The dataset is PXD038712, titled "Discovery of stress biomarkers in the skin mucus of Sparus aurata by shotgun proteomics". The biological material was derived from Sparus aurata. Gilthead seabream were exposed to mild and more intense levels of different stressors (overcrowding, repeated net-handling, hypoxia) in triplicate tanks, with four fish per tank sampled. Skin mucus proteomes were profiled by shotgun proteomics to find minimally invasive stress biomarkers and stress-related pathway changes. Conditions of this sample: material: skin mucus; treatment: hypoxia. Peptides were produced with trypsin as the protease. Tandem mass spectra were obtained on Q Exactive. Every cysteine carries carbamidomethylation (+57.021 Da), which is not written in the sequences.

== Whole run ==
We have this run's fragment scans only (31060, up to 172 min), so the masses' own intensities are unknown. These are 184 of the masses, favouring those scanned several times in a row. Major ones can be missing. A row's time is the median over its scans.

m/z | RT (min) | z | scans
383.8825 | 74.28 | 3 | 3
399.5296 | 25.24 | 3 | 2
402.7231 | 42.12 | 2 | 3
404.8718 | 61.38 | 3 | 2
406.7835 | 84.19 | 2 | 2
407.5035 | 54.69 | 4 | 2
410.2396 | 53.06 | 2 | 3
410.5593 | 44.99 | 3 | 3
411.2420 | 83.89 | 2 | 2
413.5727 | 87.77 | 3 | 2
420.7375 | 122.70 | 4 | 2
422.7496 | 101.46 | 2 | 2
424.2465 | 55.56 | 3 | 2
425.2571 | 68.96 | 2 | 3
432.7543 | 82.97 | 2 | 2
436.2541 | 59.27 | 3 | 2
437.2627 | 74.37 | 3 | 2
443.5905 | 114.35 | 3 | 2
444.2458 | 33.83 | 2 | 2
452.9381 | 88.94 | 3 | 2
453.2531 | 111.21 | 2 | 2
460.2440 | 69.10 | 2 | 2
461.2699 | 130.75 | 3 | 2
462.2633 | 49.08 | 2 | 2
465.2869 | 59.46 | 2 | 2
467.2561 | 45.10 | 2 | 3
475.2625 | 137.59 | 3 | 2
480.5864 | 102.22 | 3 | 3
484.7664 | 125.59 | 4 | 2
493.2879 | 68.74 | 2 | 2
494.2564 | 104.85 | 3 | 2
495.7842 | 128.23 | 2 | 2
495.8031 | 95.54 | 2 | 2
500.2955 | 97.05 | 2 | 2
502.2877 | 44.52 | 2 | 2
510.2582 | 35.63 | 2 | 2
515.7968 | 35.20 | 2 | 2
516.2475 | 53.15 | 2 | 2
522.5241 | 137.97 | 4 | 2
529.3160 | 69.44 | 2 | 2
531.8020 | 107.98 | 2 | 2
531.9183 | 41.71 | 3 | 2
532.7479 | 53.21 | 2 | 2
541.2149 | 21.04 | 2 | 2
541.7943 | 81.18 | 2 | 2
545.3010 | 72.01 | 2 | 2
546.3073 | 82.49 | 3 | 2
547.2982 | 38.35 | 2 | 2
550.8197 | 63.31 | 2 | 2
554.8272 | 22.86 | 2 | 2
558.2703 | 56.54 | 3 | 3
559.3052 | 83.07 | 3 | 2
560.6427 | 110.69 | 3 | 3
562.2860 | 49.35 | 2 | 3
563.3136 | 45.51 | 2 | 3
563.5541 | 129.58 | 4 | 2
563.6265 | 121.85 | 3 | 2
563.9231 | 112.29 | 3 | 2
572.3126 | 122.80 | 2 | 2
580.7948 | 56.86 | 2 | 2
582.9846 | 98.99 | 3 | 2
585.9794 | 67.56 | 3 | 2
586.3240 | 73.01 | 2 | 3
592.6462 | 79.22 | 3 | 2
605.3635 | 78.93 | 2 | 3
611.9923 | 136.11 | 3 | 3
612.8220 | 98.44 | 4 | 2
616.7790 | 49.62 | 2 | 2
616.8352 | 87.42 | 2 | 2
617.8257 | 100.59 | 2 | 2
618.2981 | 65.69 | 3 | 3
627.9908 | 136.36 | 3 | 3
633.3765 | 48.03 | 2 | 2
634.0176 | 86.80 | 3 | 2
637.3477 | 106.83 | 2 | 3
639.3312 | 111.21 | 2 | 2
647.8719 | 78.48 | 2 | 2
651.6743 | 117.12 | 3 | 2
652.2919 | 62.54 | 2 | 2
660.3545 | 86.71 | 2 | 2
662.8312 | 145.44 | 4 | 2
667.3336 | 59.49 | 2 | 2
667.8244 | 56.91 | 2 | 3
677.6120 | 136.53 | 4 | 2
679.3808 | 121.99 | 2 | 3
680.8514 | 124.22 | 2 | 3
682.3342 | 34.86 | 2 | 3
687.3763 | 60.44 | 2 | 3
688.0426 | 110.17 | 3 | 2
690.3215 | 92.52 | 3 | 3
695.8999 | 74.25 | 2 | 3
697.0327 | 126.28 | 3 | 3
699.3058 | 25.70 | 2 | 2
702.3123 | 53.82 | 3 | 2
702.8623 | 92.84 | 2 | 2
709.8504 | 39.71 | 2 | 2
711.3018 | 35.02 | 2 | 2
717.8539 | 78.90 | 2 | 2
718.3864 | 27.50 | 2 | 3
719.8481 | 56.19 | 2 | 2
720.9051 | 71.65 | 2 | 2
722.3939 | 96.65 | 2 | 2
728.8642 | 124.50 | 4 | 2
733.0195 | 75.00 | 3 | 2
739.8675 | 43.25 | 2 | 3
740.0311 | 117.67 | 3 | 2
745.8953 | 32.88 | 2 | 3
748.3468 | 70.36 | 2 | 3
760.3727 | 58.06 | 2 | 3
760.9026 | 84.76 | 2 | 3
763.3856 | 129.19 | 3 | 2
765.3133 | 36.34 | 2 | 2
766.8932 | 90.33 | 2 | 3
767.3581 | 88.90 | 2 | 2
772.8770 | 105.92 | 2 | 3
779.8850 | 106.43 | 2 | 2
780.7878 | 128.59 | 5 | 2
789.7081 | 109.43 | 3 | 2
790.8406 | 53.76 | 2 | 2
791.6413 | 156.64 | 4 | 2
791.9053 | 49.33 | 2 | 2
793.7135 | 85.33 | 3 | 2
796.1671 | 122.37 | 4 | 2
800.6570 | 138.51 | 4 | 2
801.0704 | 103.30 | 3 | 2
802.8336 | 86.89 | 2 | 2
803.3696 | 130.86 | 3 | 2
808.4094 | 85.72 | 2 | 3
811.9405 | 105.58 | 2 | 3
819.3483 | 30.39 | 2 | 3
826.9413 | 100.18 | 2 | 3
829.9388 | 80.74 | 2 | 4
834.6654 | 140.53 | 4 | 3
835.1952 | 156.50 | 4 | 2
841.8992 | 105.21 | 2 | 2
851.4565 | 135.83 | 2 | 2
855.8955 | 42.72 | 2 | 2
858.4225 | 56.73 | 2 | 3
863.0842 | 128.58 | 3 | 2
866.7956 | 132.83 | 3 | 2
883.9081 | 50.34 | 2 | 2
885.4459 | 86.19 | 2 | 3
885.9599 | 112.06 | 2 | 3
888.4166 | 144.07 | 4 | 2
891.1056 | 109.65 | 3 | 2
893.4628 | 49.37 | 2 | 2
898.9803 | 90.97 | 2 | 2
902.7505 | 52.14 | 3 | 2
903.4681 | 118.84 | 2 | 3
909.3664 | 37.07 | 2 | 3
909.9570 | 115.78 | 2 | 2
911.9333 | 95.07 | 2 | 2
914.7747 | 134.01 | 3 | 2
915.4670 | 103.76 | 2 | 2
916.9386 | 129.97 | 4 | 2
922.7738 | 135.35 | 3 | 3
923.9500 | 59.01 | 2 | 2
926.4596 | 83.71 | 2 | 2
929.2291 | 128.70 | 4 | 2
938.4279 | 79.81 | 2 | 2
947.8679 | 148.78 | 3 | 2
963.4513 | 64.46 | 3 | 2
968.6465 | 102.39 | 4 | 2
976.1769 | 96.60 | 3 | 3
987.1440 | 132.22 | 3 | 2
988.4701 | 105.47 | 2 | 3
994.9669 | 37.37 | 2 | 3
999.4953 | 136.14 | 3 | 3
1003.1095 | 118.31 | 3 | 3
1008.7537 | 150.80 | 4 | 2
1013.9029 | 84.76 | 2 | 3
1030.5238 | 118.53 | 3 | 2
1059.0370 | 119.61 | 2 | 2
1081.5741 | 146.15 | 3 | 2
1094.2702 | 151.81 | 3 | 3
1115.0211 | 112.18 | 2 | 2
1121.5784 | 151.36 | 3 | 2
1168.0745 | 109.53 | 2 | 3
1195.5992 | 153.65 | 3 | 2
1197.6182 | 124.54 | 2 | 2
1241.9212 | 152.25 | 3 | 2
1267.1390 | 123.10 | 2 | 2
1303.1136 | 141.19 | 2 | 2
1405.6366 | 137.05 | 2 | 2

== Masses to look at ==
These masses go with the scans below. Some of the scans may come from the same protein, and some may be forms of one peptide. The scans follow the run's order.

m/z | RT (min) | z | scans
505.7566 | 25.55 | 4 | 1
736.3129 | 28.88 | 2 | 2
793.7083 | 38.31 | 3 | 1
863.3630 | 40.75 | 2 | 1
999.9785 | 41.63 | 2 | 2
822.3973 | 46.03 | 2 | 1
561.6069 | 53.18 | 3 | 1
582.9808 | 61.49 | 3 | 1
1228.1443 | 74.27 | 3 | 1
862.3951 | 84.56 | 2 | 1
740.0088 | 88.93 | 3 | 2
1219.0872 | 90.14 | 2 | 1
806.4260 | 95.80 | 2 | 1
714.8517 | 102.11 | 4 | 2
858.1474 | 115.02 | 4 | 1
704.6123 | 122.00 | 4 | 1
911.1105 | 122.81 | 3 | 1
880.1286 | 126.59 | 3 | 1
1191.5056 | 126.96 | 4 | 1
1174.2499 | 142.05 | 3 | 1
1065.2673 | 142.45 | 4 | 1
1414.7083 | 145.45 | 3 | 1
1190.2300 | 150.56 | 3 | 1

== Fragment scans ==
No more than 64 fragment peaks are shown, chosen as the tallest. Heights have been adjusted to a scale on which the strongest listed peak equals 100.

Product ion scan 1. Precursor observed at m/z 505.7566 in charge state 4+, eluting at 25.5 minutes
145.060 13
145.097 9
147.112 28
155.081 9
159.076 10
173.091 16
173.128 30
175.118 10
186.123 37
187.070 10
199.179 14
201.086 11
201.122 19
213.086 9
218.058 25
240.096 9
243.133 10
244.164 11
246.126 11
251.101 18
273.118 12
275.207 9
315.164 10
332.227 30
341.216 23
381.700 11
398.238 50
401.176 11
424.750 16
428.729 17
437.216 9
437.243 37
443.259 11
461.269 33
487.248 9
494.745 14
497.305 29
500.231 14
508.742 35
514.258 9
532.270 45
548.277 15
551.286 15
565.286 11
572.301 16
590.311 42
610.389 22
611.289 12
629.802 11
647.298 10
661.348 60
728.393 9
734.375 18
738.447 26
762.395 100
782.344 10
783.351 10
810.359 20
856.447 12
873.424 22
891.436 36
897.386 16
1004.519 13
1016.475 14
Suggested sequence: no peptide assigned

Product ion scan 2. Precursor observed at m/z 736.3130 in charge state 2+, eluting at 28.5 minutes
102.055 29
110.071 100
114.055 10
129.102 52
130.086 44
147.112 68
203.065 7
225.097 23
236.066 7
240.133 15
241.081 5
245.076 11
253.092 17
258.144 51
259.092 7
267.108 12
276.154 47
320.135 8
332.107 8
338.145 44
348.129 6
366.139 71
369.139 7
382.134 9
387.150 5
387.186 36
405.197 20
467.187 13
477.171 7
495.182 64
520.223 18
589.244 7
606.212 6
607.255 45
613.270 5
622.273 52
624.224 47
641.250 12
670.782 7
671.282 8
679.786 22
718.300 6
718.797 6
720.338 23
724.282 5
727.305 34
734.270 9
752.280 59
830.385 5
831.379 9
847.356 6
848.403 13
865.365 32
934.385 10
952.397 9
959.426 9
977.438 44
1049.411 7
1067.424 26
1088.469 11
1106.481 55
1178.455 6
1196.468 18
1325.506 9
Suggested sequence: no peptide assigned

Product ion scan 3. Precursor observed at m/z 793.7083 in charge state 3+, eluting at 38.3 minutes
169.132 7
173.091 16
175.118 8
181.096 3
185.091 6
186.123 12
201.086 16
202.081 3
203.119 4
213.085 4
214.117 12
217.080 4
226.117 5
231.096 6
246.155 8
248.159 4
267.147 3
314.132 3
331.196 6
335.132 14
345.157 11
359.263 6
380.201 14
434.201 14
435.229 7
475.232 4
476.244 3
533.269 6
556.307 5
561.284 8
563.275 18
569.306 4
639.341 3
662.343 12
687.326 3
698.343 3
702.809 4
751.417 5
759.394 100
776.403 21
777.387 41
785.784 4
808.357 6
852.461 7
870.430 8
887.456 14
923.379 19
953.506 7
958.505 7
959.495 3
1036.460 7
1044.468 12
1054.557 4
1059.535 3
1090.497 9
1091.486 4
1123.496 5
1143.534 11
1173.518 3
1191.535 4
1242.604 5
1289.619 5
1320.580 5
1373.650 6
Suggested sequence: AETDTETDKVTETAQPVSTEAR
Reliability: 0.99
Other contenders: -
Source protein: Uncharacterized protein (A0A671YAG6)
Annotated peaks: 175.118 -> y1 | 246.155 -> y2 | 476.244 -> y4 | 563.275 -> y5 | 662.343 -> y6 | 759.394 -> y7 | 380.201 -> y7++ | 887.456 -> y8 | 1059.535 -> y10 | 1289.619 -> y12 | 201.086 -> b2 | 1191.535 -> b11 | 1320.580 -> b12 | 870.430 -> y8-NH3 | 435.229 -> y8-H2O++ | 1173.518 -> b11-H2O | 173.091 -> a2 | 213.085 -> int ET-H2O | 217.080 -> int TD | 226.117 -> int QP | 231.096 -> int ET

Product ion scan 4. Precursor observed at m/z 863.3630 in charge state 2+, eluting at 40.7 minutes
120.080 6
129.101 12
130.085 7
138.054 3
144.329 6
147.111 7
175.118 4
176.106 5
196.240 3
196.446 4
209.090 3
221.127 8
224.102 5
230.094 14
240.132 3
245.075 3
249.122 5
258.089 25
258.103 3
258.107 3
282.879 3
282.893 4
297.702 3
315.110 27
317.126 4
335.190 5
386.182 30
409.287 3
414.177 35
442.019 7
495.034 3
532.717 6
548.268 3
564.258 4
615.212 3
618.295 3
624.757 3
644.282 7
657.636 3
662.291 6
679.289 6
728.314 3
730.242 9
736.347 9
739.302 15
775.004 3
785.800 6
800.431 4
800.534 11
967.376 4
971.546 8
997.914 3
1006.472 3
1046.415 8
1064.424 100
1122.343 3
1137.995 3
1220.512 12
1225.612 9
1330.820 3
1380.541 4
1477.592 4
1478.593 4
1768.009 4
Suggested sequence: FTPCGVPCQDNDSTK
Reliability: 0.99
Other contenders: -
Source protein: Zinc finger ZZ-type and EF-hand domain containing 1 (ZZEF1, A0A671TZN4)
Annotated peaks: 147.111 -> y1 | 335.190 -> y3 | 564.258 -> y5 | 679.289 -> y6 | 967.376 -> y8 | 1064.424 -> y9 | 532.717 -> y9++ | 1220.512 -> y11 | 1380.541 -> y12 | 1477.592 -> y13 | 739.302 -> y13++ | 249.122 -> b2 | 662.291 -> b6 | 129.101 -> y1-H2O | 130.085 -> y1-NH3 | 1046.415 -> y9-H2O | 644.282 -> b6-H2O | 221.127 -> a2 | 230.094 -> int PC-CO | 258.089 -> int PC | 315.110 -> int PCG | 317.126 -> int CGV | 414.177 -> int PCGV | 615.212 -> int PCQDN | 730.242 -> int PCQDND | 120.080 -> immonium F | 1478.593 -> y13 13C

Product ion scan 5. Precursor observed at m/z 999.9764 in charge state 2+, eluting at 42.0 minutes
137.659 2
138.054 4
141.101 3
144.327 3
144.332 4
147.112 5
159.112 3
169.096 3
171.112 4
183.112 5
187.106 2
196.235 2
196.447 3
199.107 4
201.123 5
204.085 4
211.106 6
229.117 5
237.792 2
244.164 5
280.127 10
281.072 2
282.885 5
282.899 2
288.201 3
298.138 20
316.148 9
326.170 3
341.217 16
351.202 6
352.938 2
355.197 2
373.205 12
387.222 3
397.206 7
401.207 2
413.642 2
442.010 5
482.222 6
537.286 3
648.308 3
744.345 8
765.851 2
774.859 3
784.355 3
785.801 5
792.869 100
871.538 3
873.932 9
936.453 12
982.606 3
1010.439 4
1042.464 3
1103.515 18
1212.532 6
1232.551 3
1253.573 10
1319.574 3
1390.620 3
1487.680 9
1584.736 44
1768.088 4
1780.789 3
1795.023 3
Suggested sequence: EVSVPPASEPSSQETTPEK
Reliability: 0.99
Other contenders: -
Source protein: Ran-binding protein 3 (RANBP3, A0A671YWR8)
Annotated peaks: 147.112 -> y1 | 373.205 -> y3 | 1103.515 -> y10 | 1232.551 -> y11 | 1390.620 -> y13 | 1487.680 -> y14 | 744.345 -> y14++ | 1584.736 -> y15 | 792.869 -> y15++ | 229.117 -> b2 | 316.148 -> b3 | 355.197 -> y3-H2O | 784.355 -> y15-NH3++ | 211.106 -> b2-H2O | 298.138 -> b3-H2O | 397.206 -> b4-H2O | 201.123 -> a2 | 141.101 -> int PA-CO | 159.112 -> int VS-CO | 169.096 -> int PA | 171.112 -> int TP-CO | 187.106 -> int VS | 199.107 -> int TP | 482.222 -> int PPASE

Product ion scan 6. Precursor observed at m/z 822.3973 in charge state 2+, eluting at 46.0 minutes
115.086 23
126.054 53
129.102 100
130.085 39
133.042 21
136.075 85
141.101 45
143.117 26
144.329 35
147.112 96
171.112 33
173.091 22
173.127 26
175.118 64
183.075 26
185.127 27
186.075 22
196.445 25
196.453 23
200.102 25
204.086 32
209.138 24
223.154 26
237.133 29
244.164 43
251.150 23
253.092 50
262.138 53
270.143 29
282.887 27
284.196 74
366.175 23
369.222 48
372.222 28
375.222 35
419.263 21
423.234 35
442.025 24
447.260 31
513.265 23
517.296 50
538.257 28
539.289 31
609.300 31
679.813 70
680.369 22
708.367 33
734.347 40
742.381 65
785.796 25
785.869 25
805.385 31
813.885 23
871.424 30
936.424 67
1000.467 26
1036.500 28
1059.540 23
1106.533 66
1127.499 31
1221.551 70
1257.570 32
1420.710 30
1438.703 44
Suggested sequence: TALHDAVMAGCPSSVK
Reliability: 0.99
Other contenders: -
Source protein: Uveal autoantigen with coiled-coil domains and ankyrin repeats (UACA, A0A671TN14)
Annotated peaks: 147.112 -> y1 | 517.296 -> y5 | 734.347 -> y7 | 805.385 -> y8 | 936.424 -> y9 | 1106.533 -> y11 | 1221.551 -> y12 | 679.813 -> y13++ | 173.091 -> b2 | 423.234 -> b4 | 538.257 -> b5 | 609.300 -> b6 | 708.367 -> b7 | 1127.499 -> b11 | 129.102 -> y1-H2O | 130.085 -> y1-NH3 | 680.369 -> a7 | 813.885 -> parent-NH3++ | 366.175 -> int LHD | 133.042 -> immonium C(cam)

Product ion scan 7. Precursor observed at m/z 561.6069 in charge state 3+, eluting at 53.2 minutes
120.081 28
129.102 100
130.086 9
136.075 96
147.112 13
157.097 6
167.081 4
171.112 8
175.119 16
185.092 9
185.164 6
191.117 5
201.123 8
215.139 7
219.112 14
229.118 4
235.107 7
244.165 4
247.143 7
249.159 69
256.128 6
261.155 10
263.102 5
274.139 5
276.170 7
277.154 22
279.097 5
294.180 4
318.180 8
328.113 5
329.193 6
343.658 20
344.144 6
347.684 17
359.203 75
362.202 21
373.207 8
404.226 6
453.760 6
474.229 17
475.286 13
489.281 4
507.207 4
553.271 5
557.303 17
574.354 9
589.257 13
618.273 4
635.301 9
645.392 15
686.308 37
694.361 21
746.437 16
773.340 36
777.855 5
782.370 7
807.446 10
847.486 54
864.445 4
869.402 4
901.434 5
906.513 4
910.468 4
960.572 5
Suggested sequence: KYDLDFKSPDDPSR
Reliability: 0.99
Other contenders: -
Source protein: phosphopyruvate hydratase (eno1b, A0A671XLL4)
Annotated peaks: 175.119 -> y1 | 359.203 -> y3 | 474.229 -> y4 | 589.257 -> y5 | 686.308 -> y6 | 343.658 -> y6++ | 773.340 -> y7 | 901.434 -> y8 | 777.855 -> y13++ | 635.301 -> b5 | 782.370 -> b6 | 910.468 -> b7 | 618.273 -> b5-NH3 | 328.113 -> int PDD | 344.144 -> int DLD | 507.207 -> int YDLD | 120.081 -> immonium F | 136.075 -> immonium Y
Probably mixed in: YLTTAVITNK (2+, m/z 562.32): 147.112 -> y1 | 261.155 -> y2 | 277.154 -> b2 | 362.202 -> y3 | 475.286 -> y4 | 574.354 -> y5 | 645.392 -> y6 | 746.437 -> y7 | 847.486 -> y8 | 960.572 -> y9

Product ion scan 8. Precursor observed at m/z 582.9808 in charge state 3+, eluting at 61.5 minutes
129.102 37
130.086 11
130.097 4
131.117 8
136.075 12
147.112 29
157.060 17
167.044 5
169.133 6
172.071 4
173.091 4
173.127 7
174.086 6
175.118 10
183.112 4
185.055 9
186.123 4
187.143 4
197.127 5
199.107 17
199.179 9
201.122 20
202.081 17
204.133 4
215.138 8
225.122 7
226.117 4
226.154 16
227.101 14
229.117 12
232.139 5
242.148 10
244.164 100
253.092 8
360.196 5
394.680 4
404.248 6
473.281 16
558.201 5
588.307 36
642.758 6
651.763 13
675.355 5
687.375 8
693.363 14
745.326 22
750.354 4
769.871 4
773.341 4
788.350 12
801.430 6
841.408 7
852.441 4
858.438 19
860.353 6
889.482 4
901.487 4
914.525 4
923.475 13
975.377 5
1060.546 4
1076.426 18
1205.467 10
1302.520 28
Suggested sequence: LLQHNSPVGNVDLQGR
Reliability: 0.98
Other contenders: -
Source protein: Uveal autoantigen with coiled-coil domains and ankyrin repeats (UACA, A0A671TN14)
Annotated peaks: 175.118 -> y1 | 232.139 -> y2 | 360.196 -> y3 | 473.281 -> y4 | 588.307 -> y5 | 687.375 -> y6 | 858.438 -> y8 | 693.363 -> b6 | 889.482 -> b8 | 1060.546 -> b10 | 841.408 -> y8-NH3 | 675.355 -> b6-H2O | 199.179 -> a2

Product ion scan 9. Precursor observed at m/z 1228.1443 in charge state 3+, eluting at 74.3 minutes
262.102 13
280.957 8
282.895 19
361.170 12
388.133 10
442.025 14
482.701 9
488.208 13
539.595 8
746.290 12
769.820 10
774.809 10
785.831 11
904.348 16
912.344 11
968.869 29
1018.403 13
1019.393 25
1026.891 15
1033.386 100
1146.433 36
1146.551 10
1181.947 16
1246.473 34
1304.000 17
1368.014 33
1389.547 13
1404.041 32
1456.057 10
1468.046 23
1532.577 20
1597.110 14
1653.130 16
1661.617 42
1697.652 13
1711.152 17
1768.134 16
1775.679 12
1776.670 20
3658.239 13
Suggested sequence: SREDEEEEEEERMEEEPEAENEAEEEEVEN
Reliability: 0.98
Other contenders: -
Source protein: DNA polymerase epsilon subunit 3 (pole3, A0A671X0M9)
Annotated peaks: 262.102 -> y2 | 361.170 -> y3 | 488.208 -> b4 | 746.290 -> b6 | 904.348 -> b14++ | 968.869 -> b15++ | 1033.386 -> b16++ | 1146.433 -> b18++ | 1181.947 -> b19++ | 1246.473 -> b20++ | 1368.014 -> b22++ | 1468.046 -> b24++ | 1532.577 -> b25++ | 1597.110 -> b26++ | 1661.617 -> b27++ | 1711.152 -> b28++ | 1775.679 -> b29++ | 388.133 -> int EEE

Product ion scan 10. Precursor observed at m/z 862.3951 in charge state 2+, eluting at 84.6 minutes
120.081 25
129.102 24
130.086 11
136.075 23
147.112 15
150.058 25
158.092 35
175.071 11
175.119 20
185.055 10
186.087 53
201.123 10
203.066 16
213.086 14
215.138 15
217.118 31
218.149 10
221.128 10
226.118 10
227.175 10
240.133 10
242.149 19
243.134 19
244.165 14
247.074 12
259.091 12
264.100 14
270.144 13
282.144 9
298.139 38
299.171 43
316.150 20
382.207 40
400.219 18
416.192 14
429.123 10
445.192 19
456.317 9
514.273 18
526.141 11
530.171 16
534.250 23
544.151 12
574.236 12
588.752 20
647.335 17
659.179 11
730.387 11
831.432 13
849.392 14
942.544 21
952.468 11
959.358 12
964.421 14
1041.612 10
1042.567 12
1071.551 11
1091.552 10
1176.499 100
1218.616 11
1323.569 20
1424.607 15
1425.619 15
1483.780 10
Suggested sequence: no reliable match

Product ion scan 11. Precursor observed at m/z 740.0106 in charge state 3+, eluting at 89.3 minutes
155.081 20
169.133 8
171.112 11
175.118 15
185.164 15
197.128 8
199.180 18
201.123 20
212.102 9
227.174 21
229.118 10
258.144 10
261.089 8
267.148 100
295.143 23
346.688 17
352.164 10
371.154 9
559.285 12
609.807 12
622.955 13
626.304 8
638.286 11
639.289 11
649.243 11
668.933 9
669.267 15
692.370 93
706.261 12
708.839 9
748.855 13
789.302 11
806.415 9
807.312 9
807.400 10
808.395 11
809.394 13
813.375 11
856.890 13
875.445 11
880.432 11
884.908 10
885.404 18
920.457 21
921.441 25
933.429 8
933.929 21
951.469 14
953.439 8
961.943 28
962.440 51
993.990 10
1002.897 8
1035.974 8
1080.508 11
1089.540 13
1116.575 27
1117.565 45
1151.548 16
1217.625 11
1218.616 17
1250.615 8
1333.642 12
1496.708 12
Suggested sequence: FFGPGSEYDTPVNN(+0.98)PYREK
Reliability: 0.75
Other contenders: FFGPGSEYDTPVN(+0.98)NPYREK, 0.20
Source protein: Selenoprotein J (selenoj, A0A671Y2R8)
Annotated peaks (best match): 692.370 -> y5 | 346.688 -> y5++ | 807.400 -> y6 | 921.441 -> y7 | 1117.565 -> y9 | 559.285 -> y9++ | 1218.616 -> y10 | 609.807 -> y10++ | 1333.642 -> y11 | 1496.708 -> y12 | 748.855 -> y12++ | 813.375 -> y13++ | 856.890 -> y14++ | 885.404 -> y15++ | 933.929 -> y16++ | 622.955 -> y16+++ | 962.440 -> y17++ | 1035.974 -> y18++ | 295.143 -> b2 | 352.164 -> b3 | 258.144 -> y2-H2O | 953.439 -> y17-H2O++ | 267.148 -> a2 | 155.081 -> int GP | 169.133 -> int PV-CO | 197.128 -> int PV | 212.102 -> int GPG | 371.154 -> int PGSE | 649.243 -> int PGSEYD

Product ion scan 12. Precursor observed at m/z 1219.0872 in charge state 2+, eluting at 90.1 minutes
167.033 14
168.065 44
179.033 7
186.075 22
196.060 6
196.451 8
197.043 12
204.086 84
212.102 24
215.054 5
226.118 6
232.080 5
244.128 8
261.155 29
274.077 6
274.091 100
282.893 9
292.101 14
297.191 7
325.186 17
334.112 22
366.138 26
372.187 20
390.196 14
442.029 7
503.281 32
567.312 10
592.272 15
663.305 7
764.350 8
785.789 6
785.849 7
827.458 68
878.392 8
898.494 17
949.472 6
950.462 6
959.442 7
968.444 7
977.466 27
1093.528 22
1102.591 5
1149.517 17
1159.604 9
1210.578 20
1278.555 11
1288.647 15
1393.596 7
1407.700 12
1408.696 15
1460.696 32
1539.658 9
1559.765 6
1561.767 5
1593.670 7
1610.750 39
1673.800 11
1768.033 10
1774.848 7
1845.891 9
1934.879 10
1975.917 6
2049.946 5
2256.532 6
Suggested sequence: KYGQDATNVGDEGGFAPNILENK
Reliability: 0.99
Other contenders: -
Source protein: phosphopyruvate hydratase (eno1b, A0A671XLL4)
Annotated peaks: 261.155 -> y2 | 390.196 -> y3 | 503.281 -> y4 | 827.458 -> y7 | 898.494 -> y8 | 1102.591 -> y10 | 1159.604 -> y11 | 1288.647 -> y12 | 1460.696 -> y14 | 1559.765 -> y15 | 1673.800 -> y16 | 1774.848 -> y17 | 1845.891 -> y18 | 592.272 -> b5 | 663.305 -> b6 | 764.350 -> b7 | 878.392 -> b8 | 977.466 -> b9 | 1149.517 -> b11 | 1278.555 -> b12 | 1539.658 -> b15 | 1934.879 -> b19 | 244.128 -> y2-NH3 | 372.187 -> y3-H2O | 1593.670 -> b16-NH3 | 949.472 -> a9 | 1210.578 -> parent-NH3++ | 212.102 -> int PN | 325.186 -> int PNI | 567.312 -> int PNILE

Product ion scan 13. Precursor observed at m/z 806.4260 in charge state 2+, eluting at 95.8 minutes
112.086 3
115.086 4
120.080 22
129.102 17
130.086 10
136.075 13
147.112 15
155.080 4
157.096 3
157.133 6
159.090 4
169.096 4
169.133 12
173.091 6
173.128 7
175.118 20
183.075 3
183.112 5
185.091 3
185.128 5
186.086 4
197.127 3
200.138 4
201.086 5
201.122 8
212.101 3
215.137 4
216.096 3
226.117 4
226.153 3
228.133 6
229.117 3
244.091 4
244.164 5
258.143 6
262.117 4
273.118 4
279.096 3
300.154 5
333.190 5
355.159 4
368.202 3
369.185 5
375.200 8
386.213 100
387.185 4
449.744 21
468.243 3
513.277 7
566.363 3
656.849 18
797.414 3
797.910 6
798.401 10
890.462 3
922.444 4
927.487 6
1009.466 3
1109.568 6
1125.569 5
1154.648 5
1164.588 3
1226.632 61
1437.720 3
Suggested sequence: ALDSVLDQLRDPNR
Reliability: 0.90
Other contenders: -
Source protein: Selenoprotein J (selenoj, A0A671Y2R8)
Annotated peaks: 175.118 -> y1 | 386.213 -> y3 | 449.744 -> y7++ | 656.849 -> y11++ | 185.128 -> b2 | 300.154 -> b3 | 387.185 -> b4 | 1226.632 -> b11 | 1437.720 -> b13 | 368.202 -> y3-H2O | 369.185 -> y3-NH3 | 1109.568 -> y9-NH3 | 468.243 -> b5-H2O | 157.133 -> a2 | 797.414 -> parent-H2O++ | 797.910 -> parent-NH3++ | 201.122 -> int LD-CO | 212.101 -> int PN | 216.096 -> int DQ-CO | 229.117 -> int LD | 244.091 -> int DQ | 513.277 -> int DQLR | 112.086 -> immonium R-NH3

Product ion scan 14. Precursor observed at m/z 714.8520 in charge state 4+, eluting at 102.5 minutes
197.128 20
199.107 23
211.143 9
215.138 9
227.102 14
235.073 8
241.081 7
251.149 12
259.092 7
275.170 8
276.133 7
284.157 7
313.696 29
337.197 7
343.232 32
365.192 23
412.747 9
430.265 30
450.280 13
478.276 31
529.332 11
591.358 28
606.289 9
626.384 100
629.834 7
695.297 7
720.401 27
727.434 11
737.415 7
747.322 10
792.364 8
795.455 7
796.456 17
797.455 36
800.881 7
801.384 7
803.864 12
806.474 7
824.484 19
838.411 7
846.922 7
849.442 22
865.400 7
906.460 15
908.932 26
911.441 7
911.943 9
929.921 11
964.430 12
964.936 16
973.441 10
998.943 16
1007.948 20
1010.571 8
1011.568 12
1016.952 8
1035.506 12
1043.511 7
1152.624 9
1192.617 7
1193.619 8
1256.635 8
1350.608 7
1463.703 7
Suggested sequence: GAVHLLEEGEEADLHEESSPTPVSPVK
Reliability: 0.99
Other contenders: -
Source protein: protein-serine/threonine phosphatase (SSH3, A0A671WYH6)
Annotated peaks: 343.232 -> y3 | 430.265 -> y4 | 529.332 -> y5 | 626.384 -> y6 | 313.696 -> y6++ | 727.434 -> y7 | 824.484 -> y8 | 412.747 -> y8++ | 1256.635 -> y12 | 846.922 -> y16++ | 911.441 -> y17++ | 365.192 -> b4 | 478.276 -> b5 | 591.358 -> b6 | 720.401 -> b7 | 849.442 -> b8 | 906.460 -> b9 | 1035.506 -> b10 | 1350.608 -> b13 | 1463.703 -> b14 | 800.881 -> b15++ | 865.400 -> b16++ | 929.921 -> b17++ | 973.441 -> b18++ | 1016.952 -> b19++ | 806.474 -> y8-H2O | 838.411 -> y16-NH3++ | 964.430 -> b18-H2O++ | 1007.948 -> b19-H2O++ | 337.197 -> a4 | 450.280 -> a5 | 197.128 -> int PV | 199.107 -> int PT | 241.081 -> int EE-H2O | 251.149 -> int HL | 259.092 -> int EE | 284.157 -> int PVS | 801.384 -> b15++ 13C | 911.943 -> y17++ 13C | 964.936 -> b18-H2O++ 13C

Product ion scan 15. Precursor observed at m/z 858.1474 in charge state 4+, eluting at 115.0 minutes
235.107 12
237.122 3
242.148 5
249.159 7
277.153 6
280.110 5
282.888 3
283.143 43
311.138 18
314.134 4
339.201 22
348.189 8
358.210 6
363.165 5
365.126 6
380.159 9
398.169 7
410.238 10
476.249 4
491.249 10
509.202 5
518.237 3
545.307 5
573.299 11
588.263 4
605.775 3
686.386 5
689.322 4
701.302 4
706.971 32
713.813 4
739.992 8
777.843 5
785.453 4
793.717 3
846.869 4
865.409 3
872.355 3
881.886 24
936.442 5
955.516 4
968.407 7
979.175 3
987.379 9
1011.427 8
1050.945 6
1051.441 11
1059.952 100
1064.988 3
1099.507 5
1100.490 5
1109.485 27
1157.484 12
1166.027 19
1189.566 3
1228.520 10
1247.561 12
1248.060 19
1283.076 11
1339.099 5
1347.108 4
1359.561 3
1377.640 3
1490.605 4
Suggested sequence: YFSEPLQAYIVPSGDAHQSEYIAPCDCRR
Reliability: 0.99
Other contenders: -
Source protein: Xaa-Pro aminopeptidase 1 (XPNPEP1, A0A671WIK1)
Annotated peaks: 491.249 -> y3 | 605.775 -> y9++ | 713.813 -> y11++ | 777.843 -> y12++ | 881.886 -> y14++ | 588.263 -> y14+++ | 1011.427 -> y17++ | 1059.952 -> y18++ | 706.971 -> y18+++ | 1109.485 -> y19++ | 739.992 -> y19+++ | 1166.027 -> y20++ | 1247.561 -> y21++ | 1283.076 -> y22++ | 1347.108 -> y23++ | 311.138 -> b2 | 398.169 -> b3 | 865.409 -> b7 | 936.442 -> b8 | 1099.507 -> b9 | 1050.945 -> y18-H2O++ | 1051.441 -> y18-NH3++ | 1100.490 -> y19-H2O++ | 380.159 -> b3-H2O | 509.202 -> b4-H2O | 283.143 -> a2 | 235.107 -> int FS | 242.148 -> int LQ | 249.159 -> int YI-CO | 277.153 -> int YI | 314.134 -> int SEP | 339.201 -> int PLQ | 348.189 -> int AYI | 363.165 -> int QAY | 410.238 -> int PLQA | 476.249 -> int LQAY | 573.299 -> int PLQAY | 686.386 -> int PLQAYI | 1248.060 -> y21++ 13C

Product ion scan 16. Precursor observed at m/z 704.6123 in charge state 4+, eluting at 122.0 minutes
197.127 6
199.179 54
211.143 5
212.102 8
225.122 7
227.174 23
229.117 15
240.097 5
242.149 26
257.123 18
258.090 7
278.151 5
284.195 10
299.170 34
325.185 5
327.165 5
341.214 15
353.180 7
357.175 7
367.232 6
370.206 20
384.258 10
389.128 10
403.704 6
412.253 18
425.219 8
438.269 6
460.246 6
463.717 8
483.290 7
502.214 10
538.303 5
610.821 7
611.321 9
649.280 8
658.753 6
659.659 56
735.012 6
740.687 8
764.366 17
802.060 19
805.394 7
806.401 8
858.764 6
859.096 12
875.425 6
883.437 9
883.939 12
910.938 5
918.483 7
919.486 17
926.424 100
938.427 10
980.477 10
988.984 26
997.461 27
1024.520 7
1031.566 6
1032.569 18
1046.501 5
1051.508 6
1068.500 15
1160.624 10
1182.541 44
Suggested sequence: LQGILAQDPNPEFRPESANPFYRR
Reliability: 0.90
Other contenders: -
Source protein: Selenoprotein J (selenoj, A0A671Y2R8)
Annotated peaks: 883.437 -> y14++ | 988.984 -> y16++ | 659.659 -> y16+++ | 1046.501 -> y17++ | 740.687 -> y18+++ | 764.366 -> y19+++ | 802.060 -> y20+++ | 858.764 -> y22+++ | 242.149 -> b2 | 299.170 -> b3 | 412.253 -> b4 | 980.477 -> y16-NH3++ | 225.122 -> b2-NH3 | 919.486 -> b9-NH3 | 384.258 -> a4 | 284.195 -> int GIL | 859.096 -> y22+++ 13C | 883.939 -> y14++ 13C

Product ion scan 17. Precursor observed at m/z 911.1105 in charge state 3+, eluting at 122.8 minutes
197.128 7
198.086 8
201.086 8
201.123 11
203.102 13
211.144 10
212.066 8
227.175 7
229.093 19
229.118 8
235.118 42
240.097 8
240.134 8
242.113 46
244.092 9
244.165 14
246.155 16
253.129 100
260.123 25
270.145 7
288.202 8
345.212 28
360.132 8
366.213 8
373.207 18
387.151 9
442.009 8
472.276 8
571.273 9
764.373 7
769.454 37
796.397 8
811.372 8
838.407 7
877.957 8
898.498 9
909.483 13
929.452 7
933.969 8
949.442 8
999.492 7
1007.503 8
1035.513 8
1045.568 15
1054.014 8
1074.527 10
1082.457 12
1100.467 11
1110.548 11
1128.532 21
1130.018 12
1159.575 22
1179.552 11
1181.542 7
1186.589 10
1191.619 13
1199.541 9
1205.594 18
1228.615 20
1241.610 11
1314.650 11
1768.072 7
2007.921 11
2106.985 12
Suggested sequence: unidentified

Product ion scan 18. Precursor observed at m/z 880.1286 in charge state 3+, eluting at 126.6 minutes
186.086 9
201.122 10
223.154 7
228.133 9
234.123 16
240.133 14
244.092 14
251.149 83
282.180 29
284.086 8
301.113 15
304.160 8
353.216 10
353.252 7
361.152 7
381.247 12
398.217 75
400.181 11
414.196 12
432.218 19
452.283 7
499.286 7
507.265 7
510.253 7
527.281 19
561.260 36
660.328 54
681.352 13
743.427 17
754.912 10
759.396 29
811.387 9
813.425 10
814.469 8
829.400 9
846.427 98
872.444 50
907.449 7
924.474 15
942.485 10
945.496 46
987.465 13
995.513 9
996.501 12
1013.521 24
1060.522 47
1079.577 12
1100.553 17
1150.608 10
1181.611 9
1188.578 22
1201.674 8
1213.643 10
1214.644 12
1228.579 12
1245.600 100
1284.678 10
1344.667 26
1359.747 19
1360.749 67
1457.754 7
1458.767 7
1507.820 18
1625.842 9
Suggested sequence: AVENINSTIAPALVGQDVSVVEQER
Reliability: 0.99
Other contenders: -
Source protein: phosphopyruvate hydratase (eno1b, A0A671XLL4)
Annotated peaks: 304.160 -> y2 | 432.218 -> y3 | 561.260 -> y4 | 660.328 -> y5 | 759.396 -> y6 | 846.427 -> y7 | 945.496 -> y8 | 1060.522 -> y9 | 1188.578 -> y10 | 1245.600 -> y11 | 1344.667 -> y12 | 1457.754 -> y13 | 1625.842 -> y15 | 813.425 -> y15++ | 414.196 -> b4 | 527.281 -> b5 | 829.400 -> b8 | 942.485 -> b9 | 1013.521 -> b10 | 1181.611 -> b12 | 1228.579 -> y11-NH3 | 510.253 -> b5-NH3 | 811.387 -> b8-H2O | 924.474 -> b9-H2O | 995.513 -> b10-H2O | 996.501 -> b10-NH3 | 499.286 -> a5 | 186.086 -> int GQ | 228.133 -> int NI | 240.133 -> int APA | 244.092 -> int EN | 282.180 -> int IAP | 301.113 -> int GQD | 353.216 -> int IAPA | 381.247 -> int PALV | 400.181 -> int VGQD | 1458.767 -> y13 13C

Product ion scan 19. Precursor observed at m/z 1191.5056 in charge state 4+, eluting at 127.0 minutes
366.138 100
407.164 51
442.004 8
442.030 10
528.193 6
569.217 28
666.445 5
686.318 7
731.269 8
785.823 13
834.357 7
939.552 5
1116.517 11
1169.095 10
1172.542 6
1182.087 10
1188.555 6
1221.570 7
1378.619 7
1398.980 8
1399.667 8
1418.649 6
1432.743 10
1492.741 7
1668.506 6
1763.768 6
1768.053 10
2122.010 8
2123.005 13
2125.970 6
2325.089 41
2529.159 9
Suggested sequence: no reliable match

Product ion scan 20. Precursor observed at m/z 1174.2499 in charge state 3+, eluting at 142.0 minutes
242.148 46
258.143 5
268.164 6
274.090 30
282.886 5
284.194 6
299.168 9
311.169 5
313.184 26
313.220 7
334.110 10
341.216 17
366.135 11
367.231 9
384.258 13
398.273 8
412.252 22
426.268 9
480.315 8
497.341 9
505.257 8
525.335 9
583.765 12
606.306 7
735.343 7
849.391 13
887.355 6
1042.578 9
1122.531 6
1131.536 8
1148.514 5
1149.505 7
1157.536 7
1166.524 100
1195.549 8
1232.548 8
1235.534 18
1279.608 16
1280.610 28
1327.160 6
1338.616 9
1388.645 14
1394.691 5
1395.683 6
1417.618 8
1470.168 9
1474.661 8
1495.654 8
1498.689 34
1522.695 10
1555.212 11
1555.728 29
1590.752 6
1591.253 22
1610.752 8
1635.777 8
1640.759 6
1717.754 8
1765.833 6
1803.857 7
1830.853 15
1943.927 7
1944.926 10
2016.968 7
Suggested sequence: GALVALGYTDGLEQRPDEIGWLPGYNETTQEK
Reliability: 0.99
Other contenders: -
Source protein: Phosphatidylinositol 3-kinase regulatory subunit alpha (PIK3R1, A0A671WK11)
Annotated peaks: 505.257 -> y4 | 606.306 -> y5 | 735.343 -> y6 | 849.391 -> y7 | 1166.524 -> y10 | 583.765 -> y10++ | 1279.608 -> y11 | 1522.695 -> y13 | 1635.777 -> y14 | 1195.549 -> y20++ | 1280.610 -> y22++ | 1388.645 -> y24++ | 1470.168 -> y25++ | 1498.689 -> y26++ | 1590.752 -> y28++ | 242.148 -> b3 | 341.216 -> b4 | 412.252 -> b5 | 525.335 -> b6 | 258.143 -> y2-H2O | 1148.514 -> y10-H2O | 1149.505 -> y10-NH3 | 1122.531 -> y19-NH3++ | 313.220 -> a4 | 384.258 -> a5 | 497.341 -> a6 | 268.164 -> int LPG | 284.194 -> int ALV

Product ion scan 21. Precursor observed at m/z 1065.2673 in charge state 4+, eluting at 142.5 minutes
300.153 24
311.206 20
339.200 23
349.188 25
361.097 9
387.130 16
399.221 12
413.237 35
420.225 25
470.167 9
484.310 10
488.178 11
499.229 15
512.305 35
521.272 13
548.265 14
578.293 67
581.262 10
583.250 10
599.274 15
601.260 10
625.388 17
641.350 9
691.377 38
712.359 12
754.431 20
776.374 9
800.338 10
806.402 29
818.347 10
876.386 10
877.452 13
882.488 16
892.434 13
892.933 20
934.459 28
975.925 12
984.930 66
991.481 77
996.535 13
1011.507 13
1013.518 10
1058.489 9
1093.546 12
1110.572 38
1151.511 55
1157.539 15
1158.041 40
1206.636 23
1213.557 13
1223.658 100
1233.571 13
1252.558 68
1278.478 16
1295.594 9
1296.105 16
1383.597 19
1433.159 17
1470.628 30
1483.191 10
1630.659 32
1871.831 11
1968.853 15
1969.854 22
Suggested sequence: AVENINSTIAPALVGQDVSVVEQERIDQMM(+15.99)LDLDGTENK
Reliability: 0.55
Other contenders: -
Source protein: phosphopyruvate hydratase (eno1b, A0A671XLL4), if the peptide is right
Annotated peaks: 548.265 -> y5 | 776.374 -> y7 | 1151.511 -> y10 | 1233.571 -> y21++ | 1433.159 -> y25++ | 300.153 -> b3 | 1013.518 -> b10 | 1110.572 -> b11 | 1093.546 -> b11-NH3

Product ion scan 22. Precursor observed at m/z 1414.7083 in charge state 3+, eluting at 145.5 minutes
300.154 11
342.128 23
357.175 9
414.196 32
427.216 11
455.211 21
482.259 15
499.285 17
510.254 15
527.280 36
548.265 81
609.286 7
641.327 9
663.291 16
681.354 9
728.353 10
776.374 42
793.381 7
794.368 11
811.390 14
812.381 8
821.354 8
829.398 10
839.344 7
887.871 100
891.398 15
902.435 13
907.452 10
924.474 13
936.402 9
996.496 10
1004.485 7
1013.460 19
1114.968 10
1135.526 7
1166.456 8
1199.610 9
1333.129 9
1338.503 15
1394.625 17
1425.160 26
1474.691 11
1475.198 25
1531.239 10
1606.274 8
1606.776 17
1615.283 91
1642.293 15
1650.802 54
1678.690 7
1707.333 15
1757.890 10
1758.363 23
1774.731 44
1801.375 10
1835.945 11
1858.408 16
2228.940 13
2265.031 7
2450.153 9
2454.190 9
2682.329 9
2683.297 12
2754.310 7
Against scan 18, this peptide measures about 1603.74 Da heavier. The peaks in common include that scan's b4, b5 and b8. Shifted by that mass, divided by the ion's charge: scan 18's y7 to 2450.153 (y21 here), y15++ to 1615.283 (y29++ here).
Suggested sequence: AVENINSTIAPALVGQDVSVVEQERIDQMMLDLDGTENK
Reliability: 0.99
Other contenders: -
Source protein: phosphopyruvate hydratase (eno1b, A0A671XLL4)
Annotated peaks: 548.265 -> y5 | 663.291 -> y6 | 776.374 -> y7 | 891.398 -> y8 | 1004.485 -> y9 | 1135.526 -> y10 | 1394.625 -> y12 | 2450.153 -> y21 | 1425.160 -> y25++ | 1474.691 -> y26++ | 1531.239 -> y27++ | 1615.283 -> y29++ | 1650.802 -> y30++ | 1707.333 -> y31++ | 1801.375 -> y33++ | 1858.408 -> y34++ | 300.154 -> b3 | 414.196 -> b4 | 527.280 -> b5 | 641.327 -> b6 | 728.353 -> b7 | 829.398 -> b8 | 1606.274 -> y29-H2O++ | 1606.776 -> y29-NH3++ | 1642.293 -> y30-NH3++ | 510.254 -> b5-NH3 | 811.390 -> b8-H2O | 812.381 -> b8-NH3 | 924.474 -> b9-H2O | 996.496 -> b10-NH3 | 499.285 -> a5 | 357.175 -> int ENI | 1475.198 -> y26++ 13C

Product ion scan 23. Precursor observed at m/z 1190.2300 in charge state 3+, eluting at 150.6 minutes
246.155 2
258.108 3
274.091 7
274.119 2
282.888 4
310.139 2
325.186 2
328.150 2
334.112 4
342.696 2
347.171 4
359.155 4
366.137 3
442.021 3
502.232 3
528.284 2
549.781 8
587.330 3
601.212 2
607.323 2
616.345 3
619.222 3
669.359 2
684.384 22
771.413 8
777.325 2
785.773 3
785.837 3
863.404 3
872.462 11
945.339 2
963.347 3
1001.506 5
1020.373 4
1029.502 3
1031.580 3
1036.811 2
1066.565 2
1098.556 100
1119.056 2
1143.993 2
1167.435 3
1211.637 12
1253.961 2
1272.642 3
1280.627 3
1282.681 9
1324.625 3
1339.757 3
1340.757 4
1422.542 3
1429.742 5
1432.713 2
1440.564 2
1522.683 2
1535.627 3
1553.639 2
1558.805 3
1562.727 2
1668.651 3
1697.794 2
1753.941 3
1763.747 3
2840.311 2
Suggested sequence: AETDSDSEQGFCLLDLTEQFALPETSPPMLAR
Reliability: 0.90
Other contenders: -
Source protein: Phosphatidylinositol 3-kinase regulatory subunit alpha (PIK3R1, A0A671WK11)
Annotated peaks: 246.155 -> y2 | 587.330 -> y5 | 684.384 -> y6 | 342.696 -> y6++ | 771.413 -> y7 | 872.462 -> y8 | 1001.506 -> y9 | 1098.556 -> y10 | 549.781 -> y10++ | 1211.637 -> y11 | 1282.681 -> y12 | 1429.742 -> y13 | 619.222 -> b6 | 963.347 -> b9 | 1020.373 -> b10 | 1167.435 -> b11 | 1440.564 -> b13 | 1553.639 -> b14 | 1668.651 -> b15 | 601.212 -> b6-H2O | 945.339 -> b9-H2O | 1422.542 -> b13-H2O | 1535.627 -> b14-H2O | 1763.747 -> b16-H2O | 258.108 -> int EQ | 274.119 -> int CL | 310.139 -> int PET-H2O | 328.150 -> int PET | 347.171 -> int QFA | 359.155 -> int TEQ | 502.232 -> int CLLD

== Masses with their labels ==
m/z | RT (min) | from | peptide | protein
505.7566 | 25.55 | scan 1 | not assigned | -
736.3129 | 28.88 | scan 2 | not assigned | -
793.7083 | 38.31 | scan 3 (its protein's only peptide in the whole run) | AETDTETDKVTETAQPVSTEAR | Uncharacterized protein (A0A671YAG6) (rests on one peptide)
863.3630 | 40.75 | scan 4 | FTPCGVPCQDNDSTK | ZZEF1
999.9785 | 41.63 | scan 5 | EVSVPPASEPSSQETTPEK | RANBP3
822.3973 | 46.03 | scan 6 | TALHDAVMAGCPSSVK | UACA
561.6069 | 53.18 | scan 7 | KYDLDFKSPDDPSR | eno1b
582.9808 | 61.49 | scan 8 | LLQHNSPVGNVDLQGR | UACA
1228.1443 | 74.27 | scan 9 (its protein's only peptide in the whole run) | SREDEEEEEEERMEEEPEAENEAEEEEVEN | pole3 (rests on one peptide)
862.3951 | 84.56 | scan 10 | not assigned | -
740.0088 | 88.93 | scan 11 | FFGPGSEYDTPVNN(+0.98)PYREK (site uncertain) | selenoj
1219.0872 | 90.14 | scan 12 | KYGQDATNVGDEGGFAPNILENK | eno1b
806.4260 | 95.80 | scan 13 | ALDSVLDQLRDPNR | selenoj
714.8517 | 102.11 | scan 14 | GAVHLLEEGEEADLHEESSPTPVSPVK | SSH3
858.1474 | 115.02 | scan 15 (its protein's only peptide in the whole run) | YFSEPLQAYIVPSGDAHQSEYIAPCDCRR | XPNPEP1 (rests on one peptide)
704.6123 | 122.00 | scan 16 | LQGILAQDPNPEFRPESANPFYRR | selenoj
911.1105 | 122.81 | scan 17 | not assigned | -
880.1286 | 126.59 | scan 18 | AVENINSTIAPALVGQDVSVVEQER | eno1b
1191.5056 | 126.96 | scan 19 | not assigned | -
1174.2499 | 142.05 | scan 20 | GALVALGYTDGLEQRPDEIGWLPGYNETTQEK | PIK3R1
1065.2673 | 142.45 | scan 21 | AVENINSTIAPALVGQDVSVVEQERIDQMM(+15.99)LDLDGTENK (uncertain) | eno1b, if the peptide is right
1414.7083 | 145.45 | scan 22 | AVENINSTIAPALVGQDVSVVEQERIDQMMLDLDGTENK | eno1b
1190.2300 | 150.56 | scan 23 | AETDSDSEQGFCLLDLTEQFALPETSPPMLAR | PIK3R1

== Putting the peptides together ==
- Scans 6 and 8: 2 peptides of Uveal autoantigen with coiled-coil domains and ankyrin repeats (UACA, A0A671TN14). These scans cover residues 135-166 of its 1409 residues.
- Scans 7, 12, 18 and 22: 4 peptides of phosphopyruvate hydratase (eno1b, A0A671XLL4). These scans cover residues 72-110, 206-228 and 263-276 of its 441 residues. Scan 21 may belong here too.
- Scans 11, 13 and 16: 3 peptides of Selenoprotein J (selenoj, A0A671Y2R8). These scans cover residues 35-58, 95-113 and 212-225 of its 318 residues.
- Scans 20 and 23: 2 peptides of Phosphatidylinositol 3-kinase regulatory subunit alpha (PIK3R1, A0A671WK11). These scans cover residues 35-66 and 104-135 of its 737 residues.